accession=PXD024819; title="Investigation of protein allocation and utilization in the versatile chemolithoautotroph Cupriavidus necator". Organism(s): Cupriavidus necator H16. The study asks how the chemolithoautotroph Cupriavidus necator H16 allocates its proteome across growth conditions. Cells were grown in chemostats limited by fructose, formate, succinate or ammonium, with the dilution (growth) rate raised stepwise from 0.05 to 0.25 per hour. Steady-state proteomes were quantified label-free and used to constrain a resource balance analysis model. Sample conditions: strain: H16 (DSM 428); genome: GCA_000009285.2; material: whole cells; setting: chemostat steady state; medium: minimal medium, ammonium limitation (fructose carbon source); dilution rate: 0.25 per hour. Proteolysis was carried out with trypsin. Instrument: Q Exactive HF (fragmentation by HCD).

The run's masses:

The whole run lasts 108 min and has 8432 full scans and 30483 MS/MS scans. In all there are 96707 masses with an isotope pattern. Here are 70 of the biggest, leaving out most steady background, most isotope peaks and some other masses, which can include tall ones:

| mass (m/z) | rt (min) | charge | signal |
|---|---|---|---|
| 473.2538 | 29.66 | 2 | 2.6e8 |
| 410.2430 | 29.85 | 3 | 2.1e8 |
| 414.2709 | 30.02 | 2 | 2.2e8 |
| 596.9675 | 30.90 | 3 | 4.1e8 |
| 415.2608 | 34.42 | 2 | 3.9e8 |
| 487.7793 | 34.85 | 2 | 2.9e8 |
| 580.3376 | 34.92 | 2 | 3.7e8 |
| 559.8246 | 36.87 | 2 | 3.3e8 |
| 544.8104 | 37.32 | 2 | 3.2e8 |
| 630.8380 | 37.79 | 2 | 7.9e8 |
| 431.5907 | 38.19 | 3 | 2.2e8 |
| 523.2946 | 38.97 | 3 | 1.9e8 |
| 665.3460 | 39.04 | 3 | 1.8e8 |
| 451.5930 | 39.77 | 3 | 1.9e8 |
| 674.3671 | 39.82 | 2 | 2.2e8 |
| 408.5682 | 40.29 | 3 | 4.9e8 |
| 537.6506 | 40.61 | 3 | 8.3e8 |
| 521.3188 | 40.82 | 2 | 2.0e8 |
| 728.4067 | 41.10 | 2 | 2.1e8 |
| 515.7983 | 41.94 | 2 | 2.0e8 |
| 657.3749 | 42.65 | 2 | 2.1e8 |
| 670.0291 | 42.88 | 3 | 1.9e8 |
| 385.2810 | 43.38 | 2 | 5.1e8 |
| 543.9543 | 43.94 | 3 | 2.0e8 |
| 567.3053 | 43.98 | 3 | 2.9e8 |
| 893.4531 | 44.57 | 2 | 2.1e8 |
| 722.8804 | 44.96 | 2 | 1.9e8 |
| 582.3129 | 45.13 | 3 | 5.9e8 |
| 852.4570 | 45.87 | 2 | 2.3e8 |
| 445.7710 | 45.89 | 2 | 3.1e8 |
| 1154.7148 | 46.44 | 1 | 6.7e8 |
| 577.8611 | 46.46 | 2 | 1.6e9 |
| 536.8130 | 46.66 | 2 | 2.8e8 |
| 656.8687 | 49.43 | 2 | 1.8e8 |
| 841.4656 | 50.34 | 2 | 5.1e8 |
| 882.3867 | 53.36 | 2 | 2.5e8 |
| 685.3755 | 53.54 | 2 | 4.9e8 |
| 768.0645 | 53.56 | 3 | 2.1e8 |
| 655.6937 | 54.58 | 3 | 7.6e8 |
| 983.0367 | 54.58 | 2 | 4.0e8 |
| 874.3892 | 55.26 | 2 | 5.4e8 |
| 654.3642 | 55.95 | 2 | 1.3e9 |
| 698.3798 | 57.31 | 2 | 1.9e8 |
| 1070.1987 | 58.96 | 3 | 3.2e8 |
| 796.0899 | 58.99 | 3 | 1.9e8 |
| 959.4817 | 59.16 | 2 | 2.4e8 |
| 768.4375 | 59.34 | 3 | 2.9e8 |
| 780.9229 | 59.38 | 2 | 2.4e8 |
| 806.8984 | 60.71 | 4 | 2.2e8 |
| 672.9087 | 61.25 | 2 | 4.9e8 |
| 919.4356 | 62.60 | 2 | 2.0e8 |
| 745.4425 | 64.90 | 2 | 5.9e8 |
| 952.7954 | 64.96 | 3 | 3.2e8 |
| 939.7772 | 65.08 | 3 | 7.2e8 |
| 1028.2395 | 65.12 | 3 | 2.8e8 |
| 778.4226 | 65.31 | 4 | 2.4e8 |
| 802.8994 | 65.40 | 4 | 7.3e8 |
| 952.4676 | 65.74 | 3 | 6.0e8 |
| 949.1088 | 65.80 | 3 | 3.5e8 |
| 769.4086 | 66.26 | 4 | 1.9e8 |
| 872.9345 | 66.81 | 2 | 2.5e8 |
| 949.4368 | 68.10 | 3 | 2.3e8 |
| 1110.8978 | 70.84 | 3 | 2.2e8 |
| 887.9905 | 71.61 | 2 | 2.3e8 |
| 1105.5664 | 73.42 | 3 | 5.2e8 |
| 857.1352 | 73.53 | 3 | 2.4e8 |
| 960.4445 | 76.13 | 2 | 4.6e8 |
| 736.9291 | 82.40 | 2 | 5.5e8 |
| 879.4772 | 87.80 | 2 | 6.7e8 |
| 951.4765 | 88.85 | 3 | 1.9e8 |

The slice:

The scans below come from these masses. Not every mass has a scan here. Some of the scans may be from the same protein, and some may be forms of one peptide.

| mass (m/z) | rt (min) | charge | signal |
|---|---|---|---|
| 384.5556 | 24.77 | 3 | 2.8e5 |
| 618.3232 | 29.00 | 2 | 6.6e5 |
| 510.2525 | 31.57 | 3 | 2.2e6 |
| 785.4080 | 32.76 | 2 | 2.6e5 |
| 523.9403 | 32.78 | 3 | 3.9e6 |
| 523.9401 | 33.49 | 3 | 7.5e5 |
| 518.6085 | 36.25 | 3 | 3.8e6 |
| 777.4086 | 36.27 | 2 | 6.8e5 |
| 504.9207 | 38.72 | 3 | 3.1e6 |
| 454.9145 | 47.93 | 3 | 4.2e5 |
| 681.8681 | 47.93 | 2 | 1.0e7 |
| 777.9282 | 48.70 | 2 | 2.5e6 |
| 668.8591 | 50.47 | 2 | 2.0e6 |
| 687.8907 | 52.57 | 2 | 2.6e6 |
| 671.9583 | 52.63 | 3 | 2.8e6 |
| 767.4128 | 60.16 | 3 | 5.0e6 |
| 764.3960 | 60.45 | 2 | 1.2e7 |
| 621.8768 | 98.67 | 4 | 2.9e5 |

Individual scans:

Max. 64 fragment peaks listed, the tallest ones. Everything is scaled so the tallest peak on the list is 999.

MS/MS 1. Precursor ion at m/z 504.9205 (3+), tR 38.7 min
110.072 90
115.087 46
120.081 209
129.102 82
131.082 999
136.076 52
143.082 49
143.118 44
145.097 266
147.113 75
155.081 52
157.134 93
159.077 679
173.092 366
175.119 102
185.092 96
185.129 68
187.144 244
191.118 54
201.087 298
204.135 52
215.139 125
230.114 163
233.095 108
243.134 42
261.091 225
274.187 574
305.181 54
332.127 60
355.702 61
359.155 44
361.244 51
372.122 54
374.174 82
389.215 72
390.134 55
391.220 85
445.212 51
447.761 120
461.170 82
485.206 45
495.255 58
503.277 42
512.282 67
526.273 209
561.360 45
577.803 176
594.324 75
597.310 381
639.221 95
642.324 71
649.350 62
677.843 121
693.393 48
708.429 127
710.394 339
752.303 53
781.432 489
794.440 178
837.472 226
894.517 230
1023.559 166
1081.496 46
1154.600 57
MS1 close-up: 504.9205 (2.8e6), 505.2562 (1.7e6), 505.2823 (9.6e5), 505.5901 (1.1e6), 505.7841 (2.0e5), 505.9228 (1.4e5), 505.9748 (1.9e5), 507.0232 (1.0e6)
Proposed sequence: SAAEMELALAHDVR - 0.99
Marked peaks:
175.119 y1
274.187 y2
389.215 y3
526.273 y4
597.310 y5
710.394 y6
355.702 y6(2+)
781.432 y7
391.220 y7(2+)
894.517 y8
447.761 y8(2+)
1023.559 y9
512.282 y9(2+)
1154.600 y10
577.803 y10(2+)
642.324 y11(2+)
677.843 y12(2+)
159.077 b2
230.114 b3
359.155 b4
503.277 y9-H2O(2+)
131.082 a2
115.087 int AA-CO
143.082 int AA
157.134 int LA-CO
173.092 int AE-CO
185.129 int LA
201.087 int AE
233.095 int EM-CO
243.134 int EL
261.091 int EM
332.127 int AEM
372.122 int EME-H2O
374.174 int MEL
390.134 int EME
445.212 int MELA
461.170 int AEME
110.072 imm. H
Probably mixed in: TLTVVFGSGK [z=2] - y1 147.113, y2 204.135, b2 215.139, y5 495.255, y6 594.324, y7 693.393, y8 794.440

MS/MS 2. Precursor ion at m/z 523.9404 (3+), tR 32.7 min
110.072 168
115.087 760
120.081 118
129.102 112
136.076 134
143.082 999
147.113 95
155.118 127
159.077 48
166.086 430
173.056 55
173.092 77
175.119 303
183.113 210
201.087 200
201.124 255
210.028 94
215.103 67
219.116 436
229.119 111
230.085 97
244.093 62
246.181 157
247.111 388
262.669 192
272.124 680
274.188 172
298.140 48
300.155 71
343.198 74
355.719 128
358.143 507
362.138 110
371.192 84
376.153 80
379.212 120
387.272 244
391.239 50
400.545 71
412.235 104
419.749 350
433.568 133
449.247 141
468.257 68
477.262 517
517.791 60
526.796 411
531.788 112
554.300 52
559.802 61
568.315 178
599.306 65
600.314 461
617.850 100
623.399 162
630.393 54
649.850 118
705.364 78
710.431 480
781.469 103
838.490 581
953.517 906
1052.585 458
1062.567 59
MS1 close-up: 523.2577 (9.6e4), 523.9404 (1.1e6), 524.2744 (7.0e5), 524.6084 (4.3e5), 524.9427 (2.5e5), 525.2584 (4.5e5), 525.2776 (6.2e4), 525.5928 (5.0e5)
Proposed sequence: AAEVM(+15.99)VDGASVHLVR - 0.99
Marked peaks:
175.119 y1
274.188 y2
387.272 y3
262.669 y4(2+)
623.399 y5
710.431 y6
355.719 y6(2+)
781.469 y7
391.239 y7(2+)
838.490 y8
419.749 y8(2+)
953.517 y9
477.262 y9(2+)
1052.585 y10
526.796 y10(2+)
600.314 y11(2+)
649.850 y12(2+)
433.568 y12(3+)
143.082 b2
272.124 b3
371.192 b4
468.257 y9-H2O(2+)
517.791 y10-H2O(2+)
568.315 y11-CH4SO(2+)
617.850 y12-CH4SO(2+)
705.364 y13-H2O(2+)
115.087 a2
343.198 a4
159.077 int AS
173.056 int DG
173.092 int AE-CO
201.087 int AE
201.124 int EV-CO
215.103 int VD
219.116 int VM(+15.99)-CO
229.119 int EV
244.093 int DGA
247.111 int VM(+15.99)
300.155 int AEV
358.143 int EVM(+15.99)-H2O
362.138 int M(+15.99)VD
376.153 int EVM(+15.99)
110.072 imm. H

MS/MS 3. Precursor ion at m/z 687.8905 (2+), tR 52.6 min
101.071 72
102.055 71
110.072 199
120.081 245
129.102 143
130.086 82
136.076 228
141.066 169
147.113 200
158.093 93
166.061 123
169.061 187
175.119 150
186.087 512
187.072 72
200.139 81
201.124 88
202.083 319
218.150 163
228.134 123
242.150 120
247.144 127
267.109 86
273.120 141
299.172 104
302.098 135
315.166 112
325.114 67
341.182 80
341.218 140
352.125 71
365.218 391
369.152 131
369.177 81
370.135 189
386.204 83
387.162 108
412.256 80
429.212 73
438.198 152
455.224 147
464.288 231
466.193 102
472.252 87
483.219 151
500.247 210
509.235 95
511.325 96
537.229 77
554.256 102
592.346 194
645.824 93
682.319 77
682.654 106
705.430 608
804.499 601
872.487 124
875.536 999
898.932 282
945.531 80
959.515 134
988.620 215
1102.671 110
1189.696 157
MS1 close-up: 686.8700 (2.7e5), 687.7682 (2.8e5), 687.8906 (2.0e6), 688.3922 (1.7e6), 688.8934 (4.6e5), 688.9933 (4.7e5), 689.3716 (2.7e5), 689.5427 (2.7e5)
Proposed sequence: ANSNLAVLQVFAK - 0.99
Marked peaks:
147.113 y1
218.150 y2
365.218 y3
464.288 y4
592.346 y5
705.430 y6
804.499 y7
875.536 y8
988.620 y9
1102.671 y10
1189.696 y11
186.087 b2
273.120 b3
387.162 b4
500.247 b5
129.102 y1-H2O
130.086 y1-NH3
200.139 y2-H2O
201.124 y2-NH3
169.061 b2-NH3
369.152 b4-H2O
370.135 b4-NH3
483.219 b5-NH3
554.256 b6-NH3
158.093 a2
472.252 a5
202.083 int NS
228.134 int NL
242.150 int LQ
247.144 int VF
299.172 int NLA
315.166 int SNL
341.218 int VLQ
386.204 int SNLA
412.256 int AVLQ
429.212 int NSNL
101.071 imm. Q
120.081 imm. F

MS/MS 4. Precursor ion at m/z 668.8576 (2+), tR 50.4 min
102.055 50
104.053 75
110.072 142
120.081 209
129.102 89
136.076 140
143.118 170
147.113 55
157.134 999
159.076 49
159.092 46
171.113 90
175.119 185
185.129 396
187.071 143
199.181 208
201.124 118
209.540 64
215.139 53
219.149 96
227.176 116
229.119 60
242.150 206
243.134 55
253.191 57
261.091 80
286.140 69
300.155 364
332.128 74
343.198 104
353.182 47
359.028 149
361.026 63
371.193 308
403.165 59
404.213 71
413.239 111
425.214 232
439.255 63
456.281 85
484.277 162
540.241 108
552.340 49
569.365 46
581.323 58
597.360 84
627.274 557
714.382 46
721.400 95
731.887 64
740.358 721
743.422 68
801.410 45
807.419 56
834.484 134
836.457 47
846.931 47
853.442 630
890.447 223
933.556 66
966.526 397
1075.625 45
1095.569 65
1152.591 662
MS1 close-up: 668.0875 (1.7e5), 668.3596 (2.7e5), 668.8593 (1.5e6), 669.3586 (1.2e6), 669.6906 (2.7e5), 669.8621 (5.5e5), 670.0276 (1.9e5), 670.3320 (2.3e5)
Proposed sequence: AIGELLLSDYSR - 0.99
Marked peaks:
175.119 y1
425.214 y3
540.241 y4
627.274 y5
740.358 y6
853.442 y7
966.526 y8
1095.569 y9
1152.591 y10
185.129 b2
242.150 b3
371.193 b4
484.277 b5
597.360 b6
353.182 b4-H2O
157.134 a2
343.198 a4
456.281 a5
569.365 a6
143.118 int IG-CO
159.076 int GE-CO
171.113 int IG
187.071 int GE
199.181 int LL-CO
201.124 int LS
215.139 int EL-CO
227.176 int LL
243.134 int EL
300.155 int IGE
413.239 int IGEL
102.055 imm. E
136.076 imm. Y

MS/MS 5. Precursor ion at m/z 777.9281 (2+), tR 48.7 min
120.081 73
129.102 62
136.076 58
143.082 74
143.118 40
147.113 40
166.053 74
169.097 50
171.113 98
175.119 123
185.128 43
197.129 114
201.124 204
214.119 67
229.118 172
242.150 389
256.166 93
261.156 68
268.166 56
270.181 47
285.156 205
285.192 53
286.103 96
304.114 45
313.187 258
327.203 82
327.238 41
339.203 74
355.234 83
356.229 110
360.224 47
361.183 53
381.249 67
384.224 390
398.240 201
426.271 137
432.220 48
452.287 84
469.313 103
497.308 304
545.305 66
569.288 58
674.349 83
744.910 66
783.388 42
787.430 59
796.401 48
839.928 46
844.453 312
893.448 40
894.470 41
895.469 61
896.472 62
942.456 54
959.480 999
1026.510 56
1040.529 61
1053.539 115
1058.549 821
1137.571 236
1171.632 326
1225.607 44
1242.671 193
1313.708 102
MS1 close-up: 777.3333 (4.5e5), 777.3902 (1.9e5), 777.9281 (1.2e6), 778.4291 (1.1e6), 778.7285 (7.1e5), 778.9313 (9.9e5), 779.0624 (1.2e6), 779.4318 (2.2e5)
Proposed sequence: AAVAALVN(+0.98)GIELAGQ(+0.98)R - 0.99
Marked peaks:
175.119 y1
361.183 y3
432.220 y4
545.305 y5
674.349 y6
787.430 y7
844.453 y8
959.480 y9
1058.549 y10
1171.632 y11
1242.671 y12
1313.708 y13
143.082 b2
242.150 b3
313.187 b4
384.224 b5
497.308 b6
942.456 y9-NH3
1040.529 y10-H2O
285.192 a4
356.229 a5
469.313 a6
143.118 int AV-CO
171.113 int AV
185.128 int AL
256.166 int AAL
355.234 int VAAL

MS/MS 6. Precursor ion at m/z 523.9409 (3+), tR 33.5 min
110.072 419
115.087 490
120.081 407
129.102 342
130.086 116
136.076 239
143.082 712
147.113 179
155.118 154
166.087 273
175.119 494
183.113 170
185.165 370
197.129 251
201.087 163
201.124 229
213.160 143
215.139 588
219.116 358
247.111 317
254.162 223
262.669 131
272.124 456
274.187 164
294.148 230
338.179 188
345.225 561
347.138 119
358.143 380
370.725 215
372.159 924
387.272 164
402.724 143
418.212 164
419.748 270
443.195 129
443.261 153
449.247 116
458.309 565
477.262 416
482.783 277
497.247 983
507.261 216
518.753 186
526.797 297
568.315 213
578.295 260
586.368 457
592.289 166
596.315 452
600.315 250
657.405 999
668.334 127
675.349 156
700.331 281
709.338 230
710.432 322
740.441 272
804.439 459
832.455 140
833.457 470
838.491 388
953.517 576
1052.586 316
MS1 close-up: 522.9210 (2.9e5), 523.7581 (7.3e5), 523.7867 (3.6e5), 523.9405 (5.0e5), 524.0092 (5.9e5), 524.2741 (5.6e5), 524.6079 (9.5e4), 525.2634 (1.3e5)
The same precursor as scan 2. The peaks in common include scan 2's y6, y8, y8(2+), y9, y9(2+), y10, y10(2+) and y11(2+).
Proposed sequence: AAEVM(+15.99)VDGASVHLVR - 0.99
Marked peaks:
175.119 y1
274.187 y2
387.272 y3
262.669 y4(2+)
710.432 y6
838.491 y8
419.748 y8(2+)
953.517 y9
477.262 y9(2+)
1052.586 y10
526.797 y10(2+)
600.315 y11(2+)
143.082 b2
272.124 b3
568.315 y11-CH4SO(2+)
115.087 a2
110.072 imm. H
Probably mixed in: EIM(+15.99)AQLGIR [z=2] - y3 345.225, y4 458.309, y5 586.368, y6 657.405, y7 804.439

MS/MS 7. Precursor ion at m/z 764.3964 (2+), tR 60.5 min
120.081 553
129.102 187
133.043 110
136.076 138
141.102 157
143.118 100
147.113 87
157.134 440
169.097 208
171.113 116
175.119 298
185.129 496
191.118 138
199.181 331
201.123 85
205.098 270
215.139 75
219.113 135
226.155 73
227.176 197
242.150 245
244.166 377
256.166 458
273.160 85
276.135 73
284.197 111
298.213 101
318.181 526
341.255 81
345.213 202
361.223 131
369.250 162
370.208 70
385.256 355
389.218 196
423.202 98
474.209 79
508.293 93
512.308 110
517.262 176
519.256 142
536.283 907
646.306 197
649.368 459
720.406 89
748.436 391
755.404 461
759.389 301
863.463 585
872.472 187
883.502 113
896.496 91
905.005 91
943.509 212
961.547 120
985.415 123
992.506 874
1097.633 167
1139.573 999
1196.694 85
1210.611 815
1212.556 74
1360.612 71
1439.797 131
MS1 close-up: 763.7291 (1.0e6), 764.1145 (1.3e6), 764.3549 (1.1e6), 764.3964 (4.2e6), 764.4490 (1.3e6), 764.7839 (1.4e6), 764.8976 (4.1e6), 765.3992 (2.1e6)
Proposed sequence: FGIAFEDVLPTYR - 0.99
Marked peaks:
175.119 y1
649.368 y5
748.436 y6
863.463 y7
1139.573 y9
1210.611 y10
205.098 b2
318.181 b3
389.218 b4
536.283 b5
992.506 b9
519.256 y4-NH3
361.223 a4
508.293 a5
143.118 int GI-CO
157.134 int IA-CO
171.113 int GI
185.129 int IA
191.118 int AF-CO
219.113 int AF
242.150 int GIA
120.081 imm. F
136.076 imm. Y

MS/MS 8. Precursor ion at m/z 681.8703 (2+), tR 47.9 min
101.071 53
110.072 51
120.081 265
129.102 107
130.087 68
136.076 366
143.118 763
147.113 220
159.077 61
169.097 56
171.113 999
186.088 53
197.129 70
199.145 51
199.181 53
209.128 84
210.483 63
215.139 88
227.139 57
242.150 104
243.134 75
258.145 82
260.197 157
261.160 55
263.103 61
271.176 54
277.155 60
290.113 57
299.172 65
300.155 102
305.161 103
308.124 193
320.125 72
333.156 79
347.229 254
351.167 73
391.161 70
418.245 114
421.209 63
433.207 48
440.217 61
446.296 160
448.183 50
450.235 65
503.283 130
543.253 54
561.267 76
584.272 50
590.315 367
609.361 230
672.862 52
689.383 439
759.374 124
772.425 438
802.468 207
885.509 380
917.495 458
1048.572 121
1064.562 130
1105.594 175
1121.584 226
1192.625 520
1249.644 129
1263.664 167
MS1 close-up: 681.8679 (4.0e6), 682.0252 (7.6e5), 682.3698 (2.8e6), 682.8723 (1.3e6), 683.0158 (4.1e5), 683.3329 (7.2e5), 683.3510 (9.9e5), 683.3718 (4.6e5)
Proposed sequence: LGAGFDIVSGGELK - 0.99
Marked peaks:
147.113 y1
260.197 y2
503.283 y5
590.315 y6
689.383 y7
802.468 y8
917.495 y9
1064.562 y10
1121.584 y11
1192.625 y12
1249.644 y13
171.113 b2
242.150 b3
299.172 b4
561.267 b6
129.102 y1-H2O
130.087 y1-NH3
543.253 b6-H2O
143.118 a2
271.176 a4
672.862 precursor-H2O(2+)
186.088 int GAG
215.139 int EL-CO
243.134 int EL
263.103 int FD
300.155 int GEL
320.125 int GFD
333.156 int GAGF
391.161 int AGFD
433.207 int GFDI
120.081 imm. F

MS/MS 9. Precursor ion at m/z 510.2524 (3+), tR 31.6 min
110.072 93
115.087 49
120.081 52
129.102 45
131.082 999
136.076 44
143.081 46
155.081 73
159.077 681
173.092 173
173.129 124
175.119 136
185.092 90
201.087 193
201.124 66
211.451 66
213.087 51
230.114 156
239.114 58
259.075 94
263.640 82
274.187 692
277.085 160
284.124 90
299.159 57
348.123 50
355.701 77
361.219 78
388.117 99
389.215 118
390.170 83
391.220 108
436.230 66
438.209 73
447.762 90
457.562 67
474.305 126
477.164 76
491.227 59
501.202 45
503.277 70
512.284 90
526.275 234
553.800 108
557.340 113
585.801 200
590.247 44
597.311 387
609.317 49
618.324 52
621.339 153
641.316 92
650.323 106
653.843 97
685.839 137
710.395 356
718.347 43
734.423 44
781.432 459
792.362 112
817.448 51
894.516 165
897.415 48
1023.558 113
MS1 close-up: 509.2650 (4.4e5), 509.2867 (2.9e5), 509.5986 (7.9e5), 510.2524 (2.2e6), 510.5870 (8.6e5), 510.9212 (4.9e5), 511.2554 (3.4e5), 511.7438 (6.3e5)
Relative to scan 1, this peptide measures about 16.00 Da heavier. Recurring here: scan 1's y6, y6(2+), y7, y7(2+), y8, y8(2+), y9 and y9(2+). Moved by the same mass, divided by the ion's charge: scan 1's y10(2+) to 585.801, y11(2+) to 650.323, y12(2+) to 685.839.
Proposed sequence: SAAEM(+15.99)ELALAHDVR - 0.99
Marked peaks:
175.119 y1
274.187 y2
389.215 y3
526.275 y4
263.640 y4(2+)
597.311 y5
299.159 y5(2+)
710.395 y6
355.701 y6(2+)
781.432 y7
391.220 y7(2+)
894.516 y8
447.762 y8(2+)
1023.558 y9
512.284 y9(2+)
585.801 y10(2+)
650.323 y11(2+)
685.839 y12(2+)
457.562 y12(3+)
159.077 b2
230.114 b3
503.277 y9-H2O(2+)
553.800 y10-CH4SO(2+)
618.324 y11-CH4SO(2+)
641.316 y11-H2O(2+)
653.843 y12-CH4SO(2+)
131.082 a2
115.087 int AA-CO
143.081 int AA
173.092 int AE-CO
201.087 int AE
259.075 int EM(+15.99)-H2O
277.085 int EM(+15.99)
348.123 int AEM(+15.99)
390.170 int M(+15.99)EL
477.164 int AEM(+15.99)E
110.072 imm. H
Probably mixed in: THGAAAPGEIM(+15.99)LSVR [z=3] - b2 239.114, y3 361.219, b5 438.209, y4 474.305, y5 621.339, y6 734.423, b9 792.362

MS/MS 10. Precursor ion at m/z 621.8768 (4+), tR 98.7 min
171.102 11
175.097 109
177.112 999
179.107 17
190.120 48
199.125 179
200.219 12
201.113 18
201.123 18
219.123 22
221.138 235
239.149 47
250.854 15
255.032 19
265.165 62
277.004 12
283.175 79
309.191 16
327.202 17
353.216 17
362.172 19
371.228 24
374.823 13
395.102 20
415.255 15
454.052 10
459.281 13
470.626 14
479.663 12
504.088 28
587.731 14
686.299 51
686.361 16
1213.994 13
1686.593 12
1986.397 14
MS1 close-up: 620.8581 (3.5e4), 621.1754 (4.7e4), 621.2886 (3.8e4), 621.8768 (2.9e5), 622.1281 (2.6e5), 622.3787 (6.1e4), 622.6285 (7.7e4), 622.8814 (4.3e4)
Proposed sequence: unknown

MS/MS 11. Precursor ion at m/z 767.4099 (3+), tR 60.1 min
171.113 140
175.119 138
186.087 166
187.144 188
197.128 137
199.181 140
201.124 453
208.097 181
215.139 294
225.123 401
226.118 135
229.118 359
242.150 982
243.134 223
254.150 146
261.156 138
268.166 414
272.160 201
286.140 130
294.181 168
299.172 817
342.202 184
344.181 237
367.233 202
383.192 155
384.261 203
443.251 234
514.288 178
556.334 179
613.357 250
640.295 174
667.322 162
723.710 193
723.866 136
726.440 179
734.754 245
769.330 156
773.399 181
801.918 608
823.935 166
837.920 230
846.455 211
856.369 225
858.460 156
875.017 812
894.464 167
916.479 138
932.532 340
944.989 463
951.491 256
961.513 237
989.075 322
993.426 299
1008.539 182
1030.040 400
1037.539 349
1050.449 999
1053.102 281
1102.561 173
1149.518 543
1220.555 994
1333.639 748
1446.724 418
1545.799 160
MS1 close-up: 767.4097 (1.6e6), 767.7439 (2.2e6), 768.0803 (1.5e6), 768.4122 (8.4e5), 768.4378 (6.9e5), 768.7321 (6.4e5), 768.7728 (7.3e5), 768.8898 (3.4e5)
Proposed sequence: LQGITLEVIIAVGHTDSFGSDK - 0.99
Marked peaks:
640.295 y6
856.369 y8
993.426 y9
1050.449 y10
1149.518 y11
1220.555 y12
1333.639 y13
667.322 y13(2+)
1446.724 y14
723.866 y14(2+)
1545.799 y15
773.399 y15(2+)
837.920 y16(2+)
894.464 y17(2+)
944.989 y18(2+)
1030.040 y20(2+)
242.150 b2
299.172 b3
225.123 b2-NH3
171.113 int GI
186.087 int QG
187.144 int IT-CO
197.128 int IT-H2O
201.124 int EV-CO
215.139 int IT
229.118 int EV
243.134 int LE
254.150 int GIT-H2O
272.160 int GIT
342.202 int LEV
344.181 int TLE
443.251 int TLEV

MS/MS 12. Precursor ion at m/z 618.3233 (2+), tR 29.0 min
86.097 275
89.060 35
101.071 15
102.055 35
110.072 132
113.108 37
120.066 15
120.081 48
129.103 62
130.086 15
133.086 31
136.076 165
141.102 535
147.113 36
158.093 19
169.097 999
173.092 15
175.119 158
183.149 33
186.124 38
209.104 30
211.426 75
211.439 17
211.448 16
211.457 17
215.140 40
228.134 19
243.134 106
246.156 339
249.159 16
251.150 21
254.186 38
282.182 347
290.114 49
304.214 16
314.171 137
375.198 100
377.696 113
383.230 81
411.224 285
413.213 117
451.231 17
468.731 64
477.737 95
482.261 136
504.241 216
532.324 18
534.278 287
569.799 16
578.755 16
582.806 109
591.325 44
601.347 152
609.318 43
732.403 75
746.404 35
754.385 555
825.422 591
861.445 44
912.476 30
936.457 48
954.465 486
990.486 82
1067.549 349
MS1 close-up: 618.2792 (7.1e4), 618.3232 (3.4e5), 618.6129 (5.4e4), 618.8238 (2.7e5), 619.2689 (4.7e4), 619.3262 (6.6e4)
Proposed sequence: RILTM(+15.99)TEEAR - 0.50
Marked peaks:
175.119 y1
246.156 y2
375.198 y3
504.241 y4
732.403 b6
861.445 b7
990.486 b8
158.093 y1-NH3
609.318 precursor-H2O(2+)
86.097 imm. L/I
102.055 imm. E

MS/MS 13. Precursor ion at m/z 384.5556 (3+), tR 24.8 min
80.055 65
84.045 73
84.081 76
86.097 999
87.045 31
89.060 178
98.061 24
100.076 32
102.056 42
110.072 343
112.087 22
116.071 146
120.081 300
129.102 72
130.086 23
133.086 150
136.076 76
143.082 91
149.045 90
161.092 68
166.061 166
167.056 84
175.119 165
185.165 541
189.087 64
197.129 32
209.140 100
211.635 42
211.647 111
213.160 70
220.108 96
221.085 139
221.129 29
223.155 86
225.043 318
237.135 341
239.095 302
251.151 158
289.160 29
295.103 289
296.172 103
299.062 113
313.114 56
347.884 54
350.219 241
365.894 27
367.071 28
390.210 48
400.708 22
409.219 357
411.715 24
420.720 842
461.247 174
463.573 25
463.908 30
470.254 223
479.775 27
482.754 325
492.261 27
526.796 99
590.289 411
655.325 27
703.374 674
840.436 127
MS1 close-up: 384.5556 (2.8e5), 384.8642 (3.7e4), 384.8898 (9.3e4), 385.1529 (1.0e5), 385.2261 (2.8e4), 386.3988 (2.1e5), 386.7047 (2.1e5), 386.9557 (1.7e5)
Proposed sequence: VIVHLEATNR - 0.99
Marked peaks:
175.119 y1
289.160 y2
390.210 y3
461.247 y4
590.289 y5
703.374 y6
840.436 y7
420.720 y7(2+)
470.254 y8(2+)
526.796 y9(2+)
213.160 b2
411.715 y7-H2O(2+)
185.165 a2
209.140 int VH-CO
223.155 int HL-CO
237.135 int VH
251.151 int HL
350.219 int IVH
84.045 imm. E-H2O
86.097 imm. L/I
102.056 imm. E
110.072 imm. H
112.087 imm. R-NH3

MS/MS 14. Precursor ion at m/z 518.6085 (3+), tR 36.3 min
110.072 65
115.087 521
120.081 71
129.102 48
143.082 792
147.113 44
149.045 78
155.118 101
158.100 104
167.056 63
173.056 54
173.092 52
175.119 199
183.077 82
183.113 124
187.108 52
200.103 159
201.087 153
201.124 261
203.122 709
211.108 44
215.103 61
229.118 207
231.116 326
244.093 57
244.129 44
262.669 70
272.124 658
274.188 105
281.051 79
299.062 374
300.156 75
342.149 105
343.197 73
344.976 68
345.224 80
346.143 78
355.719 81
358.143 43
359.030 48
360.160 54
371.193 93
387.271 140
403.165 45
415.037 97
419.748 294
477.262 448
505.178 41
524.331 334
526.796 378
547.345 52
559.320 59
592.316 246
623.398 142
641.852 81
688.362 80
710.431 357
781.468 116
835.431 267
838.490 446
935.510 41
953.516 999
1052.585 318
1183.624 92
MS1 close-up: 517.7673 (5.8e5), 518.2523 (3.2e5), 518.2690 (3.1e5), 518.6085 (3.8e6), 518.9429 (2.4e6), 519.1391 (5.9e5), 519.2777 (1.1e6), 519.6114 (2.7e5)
Relative to scan 2, the neutral mass is about 16.00 Da lighter. The peaks in common include that scan's y6(2+), y7, y8, y8(2+), y9, y9(2+), y10 and y10(2+). Shifted by that mass, divided by the ion's charge: that scan's y11(2+) to 592.316, y12(2+) to 641.852.
Proposed sequence: AAEVMVDGASVHLVR - 0.99
Marked peaks:
175.119 y1
274.188 y2
387.271 y3
524.331 y4
262.669 y4(2+)
623.398 y5
710.431 y6
355.719 y6(2+)
781.468 y7
838.490 y8
419.748 y8(2+)
953.516 y9
477.262 y9(2+)
1052.585 y10
526.796 y10(2+)
1183.624 y11
592.316 y11(2+)
641.852 y12(2+)
143.082 b2
272.124 b3
371.193 b4
935.510 y9-H2O
115.087 a2
244.129 a3
343.197 a4
173.056 int DG
173.092 int AE-CO
183.077 int AE-H2O
187.108 int SV
201.087 int AE
201.124 int EV-CO
203.122 int VM-CO
211.108 int EV-H2O
215.103 int VD
229.118 int EV
231.116 int VM
244.093 int DGA
300.156 int AEV
342.149 int EVM-H2O
346.143 int MVD
360.160 int EVM
403.165 int MVDG
110.072 imm. H

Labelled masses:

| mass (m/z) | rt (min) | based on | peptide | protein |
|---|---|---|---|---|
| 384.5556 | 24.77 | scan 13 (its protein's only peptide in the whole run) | VIVHLEATNR | LysR family transcriptional regulator (Q0JZX0) (rests on one peptide) |
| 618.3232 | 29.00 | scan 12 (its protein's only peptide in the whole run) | RILTM(+15.99)TEEAR (uncertain) | LysR family transcriptional regulator (A0A1U9UR90), if the peptide is right (rests on one peptide) |
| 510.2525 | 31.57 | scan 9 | SAAEM(+15.99)ELALAHDVR | lysA2 |
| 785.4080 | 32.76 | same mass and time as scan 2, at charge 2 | AAEVM(+15.99)VDGASVHLVR | lysA2 |
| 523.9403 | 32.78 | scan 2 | AAEVM(+15.99)VDGASVHLVR | lysA2 |
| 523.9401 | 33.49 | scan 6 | AAEVM(+15.99)VDGASVHLVR | lysA2 |
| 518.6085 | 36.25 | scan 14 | AAEVMVDGASVHLVR | lysA2 |
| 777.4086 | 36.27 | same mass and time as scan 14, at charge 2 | AAEVMVDGASVHLVR | lysA2 |
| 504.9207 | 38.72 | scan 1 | SAAEMELALAHDVR | lysA2 |
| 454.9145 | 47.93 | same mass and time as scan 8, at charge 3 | LGAGFDIVSGGELK | lysA2 |
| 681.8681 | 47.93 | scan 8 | LGAGFDIVSGGELK | lysA2 |
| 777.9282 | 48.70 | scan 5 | AAVAALVN(+0.98)GIELAGQ(+0.98)R | NAD-dependent epimerase (A0A1U9UNJ6) |
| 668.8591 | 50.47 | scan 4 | AIGELLLSDYSR | NAD-dependent epimerase (A0A1U9UNJ6) |
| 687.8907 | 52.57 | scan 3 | ANSNLAVLQVFAK | lysA2 |
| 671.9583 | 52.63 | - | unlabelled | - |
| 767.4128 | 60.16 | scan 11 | LQGITLEVIIAVGHTDSFGSDK | OmpA family protein (Q0KDI6) |
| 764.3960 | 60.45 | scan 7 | FGIAFEDVLPTYR | lysA2 |
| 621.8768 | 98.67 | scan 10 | unlabelled | - |

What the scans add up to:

- Scans 1, 2, 3, 6, 7, 8, 9 and 14: 5 peptides of Diaminopimelate decarboxylase (lysA2, Q0K660). These scans cover residues 62-88, 108-121, 172-184 and 388-402 of its 419 residues.
- Scans 4 and 5: 2 peptides of NAD-dependent epimerase (BJN34_07790, A0A1U9UNJ6). These scans cover residues 154-165 and 224-239 of its 324 residues.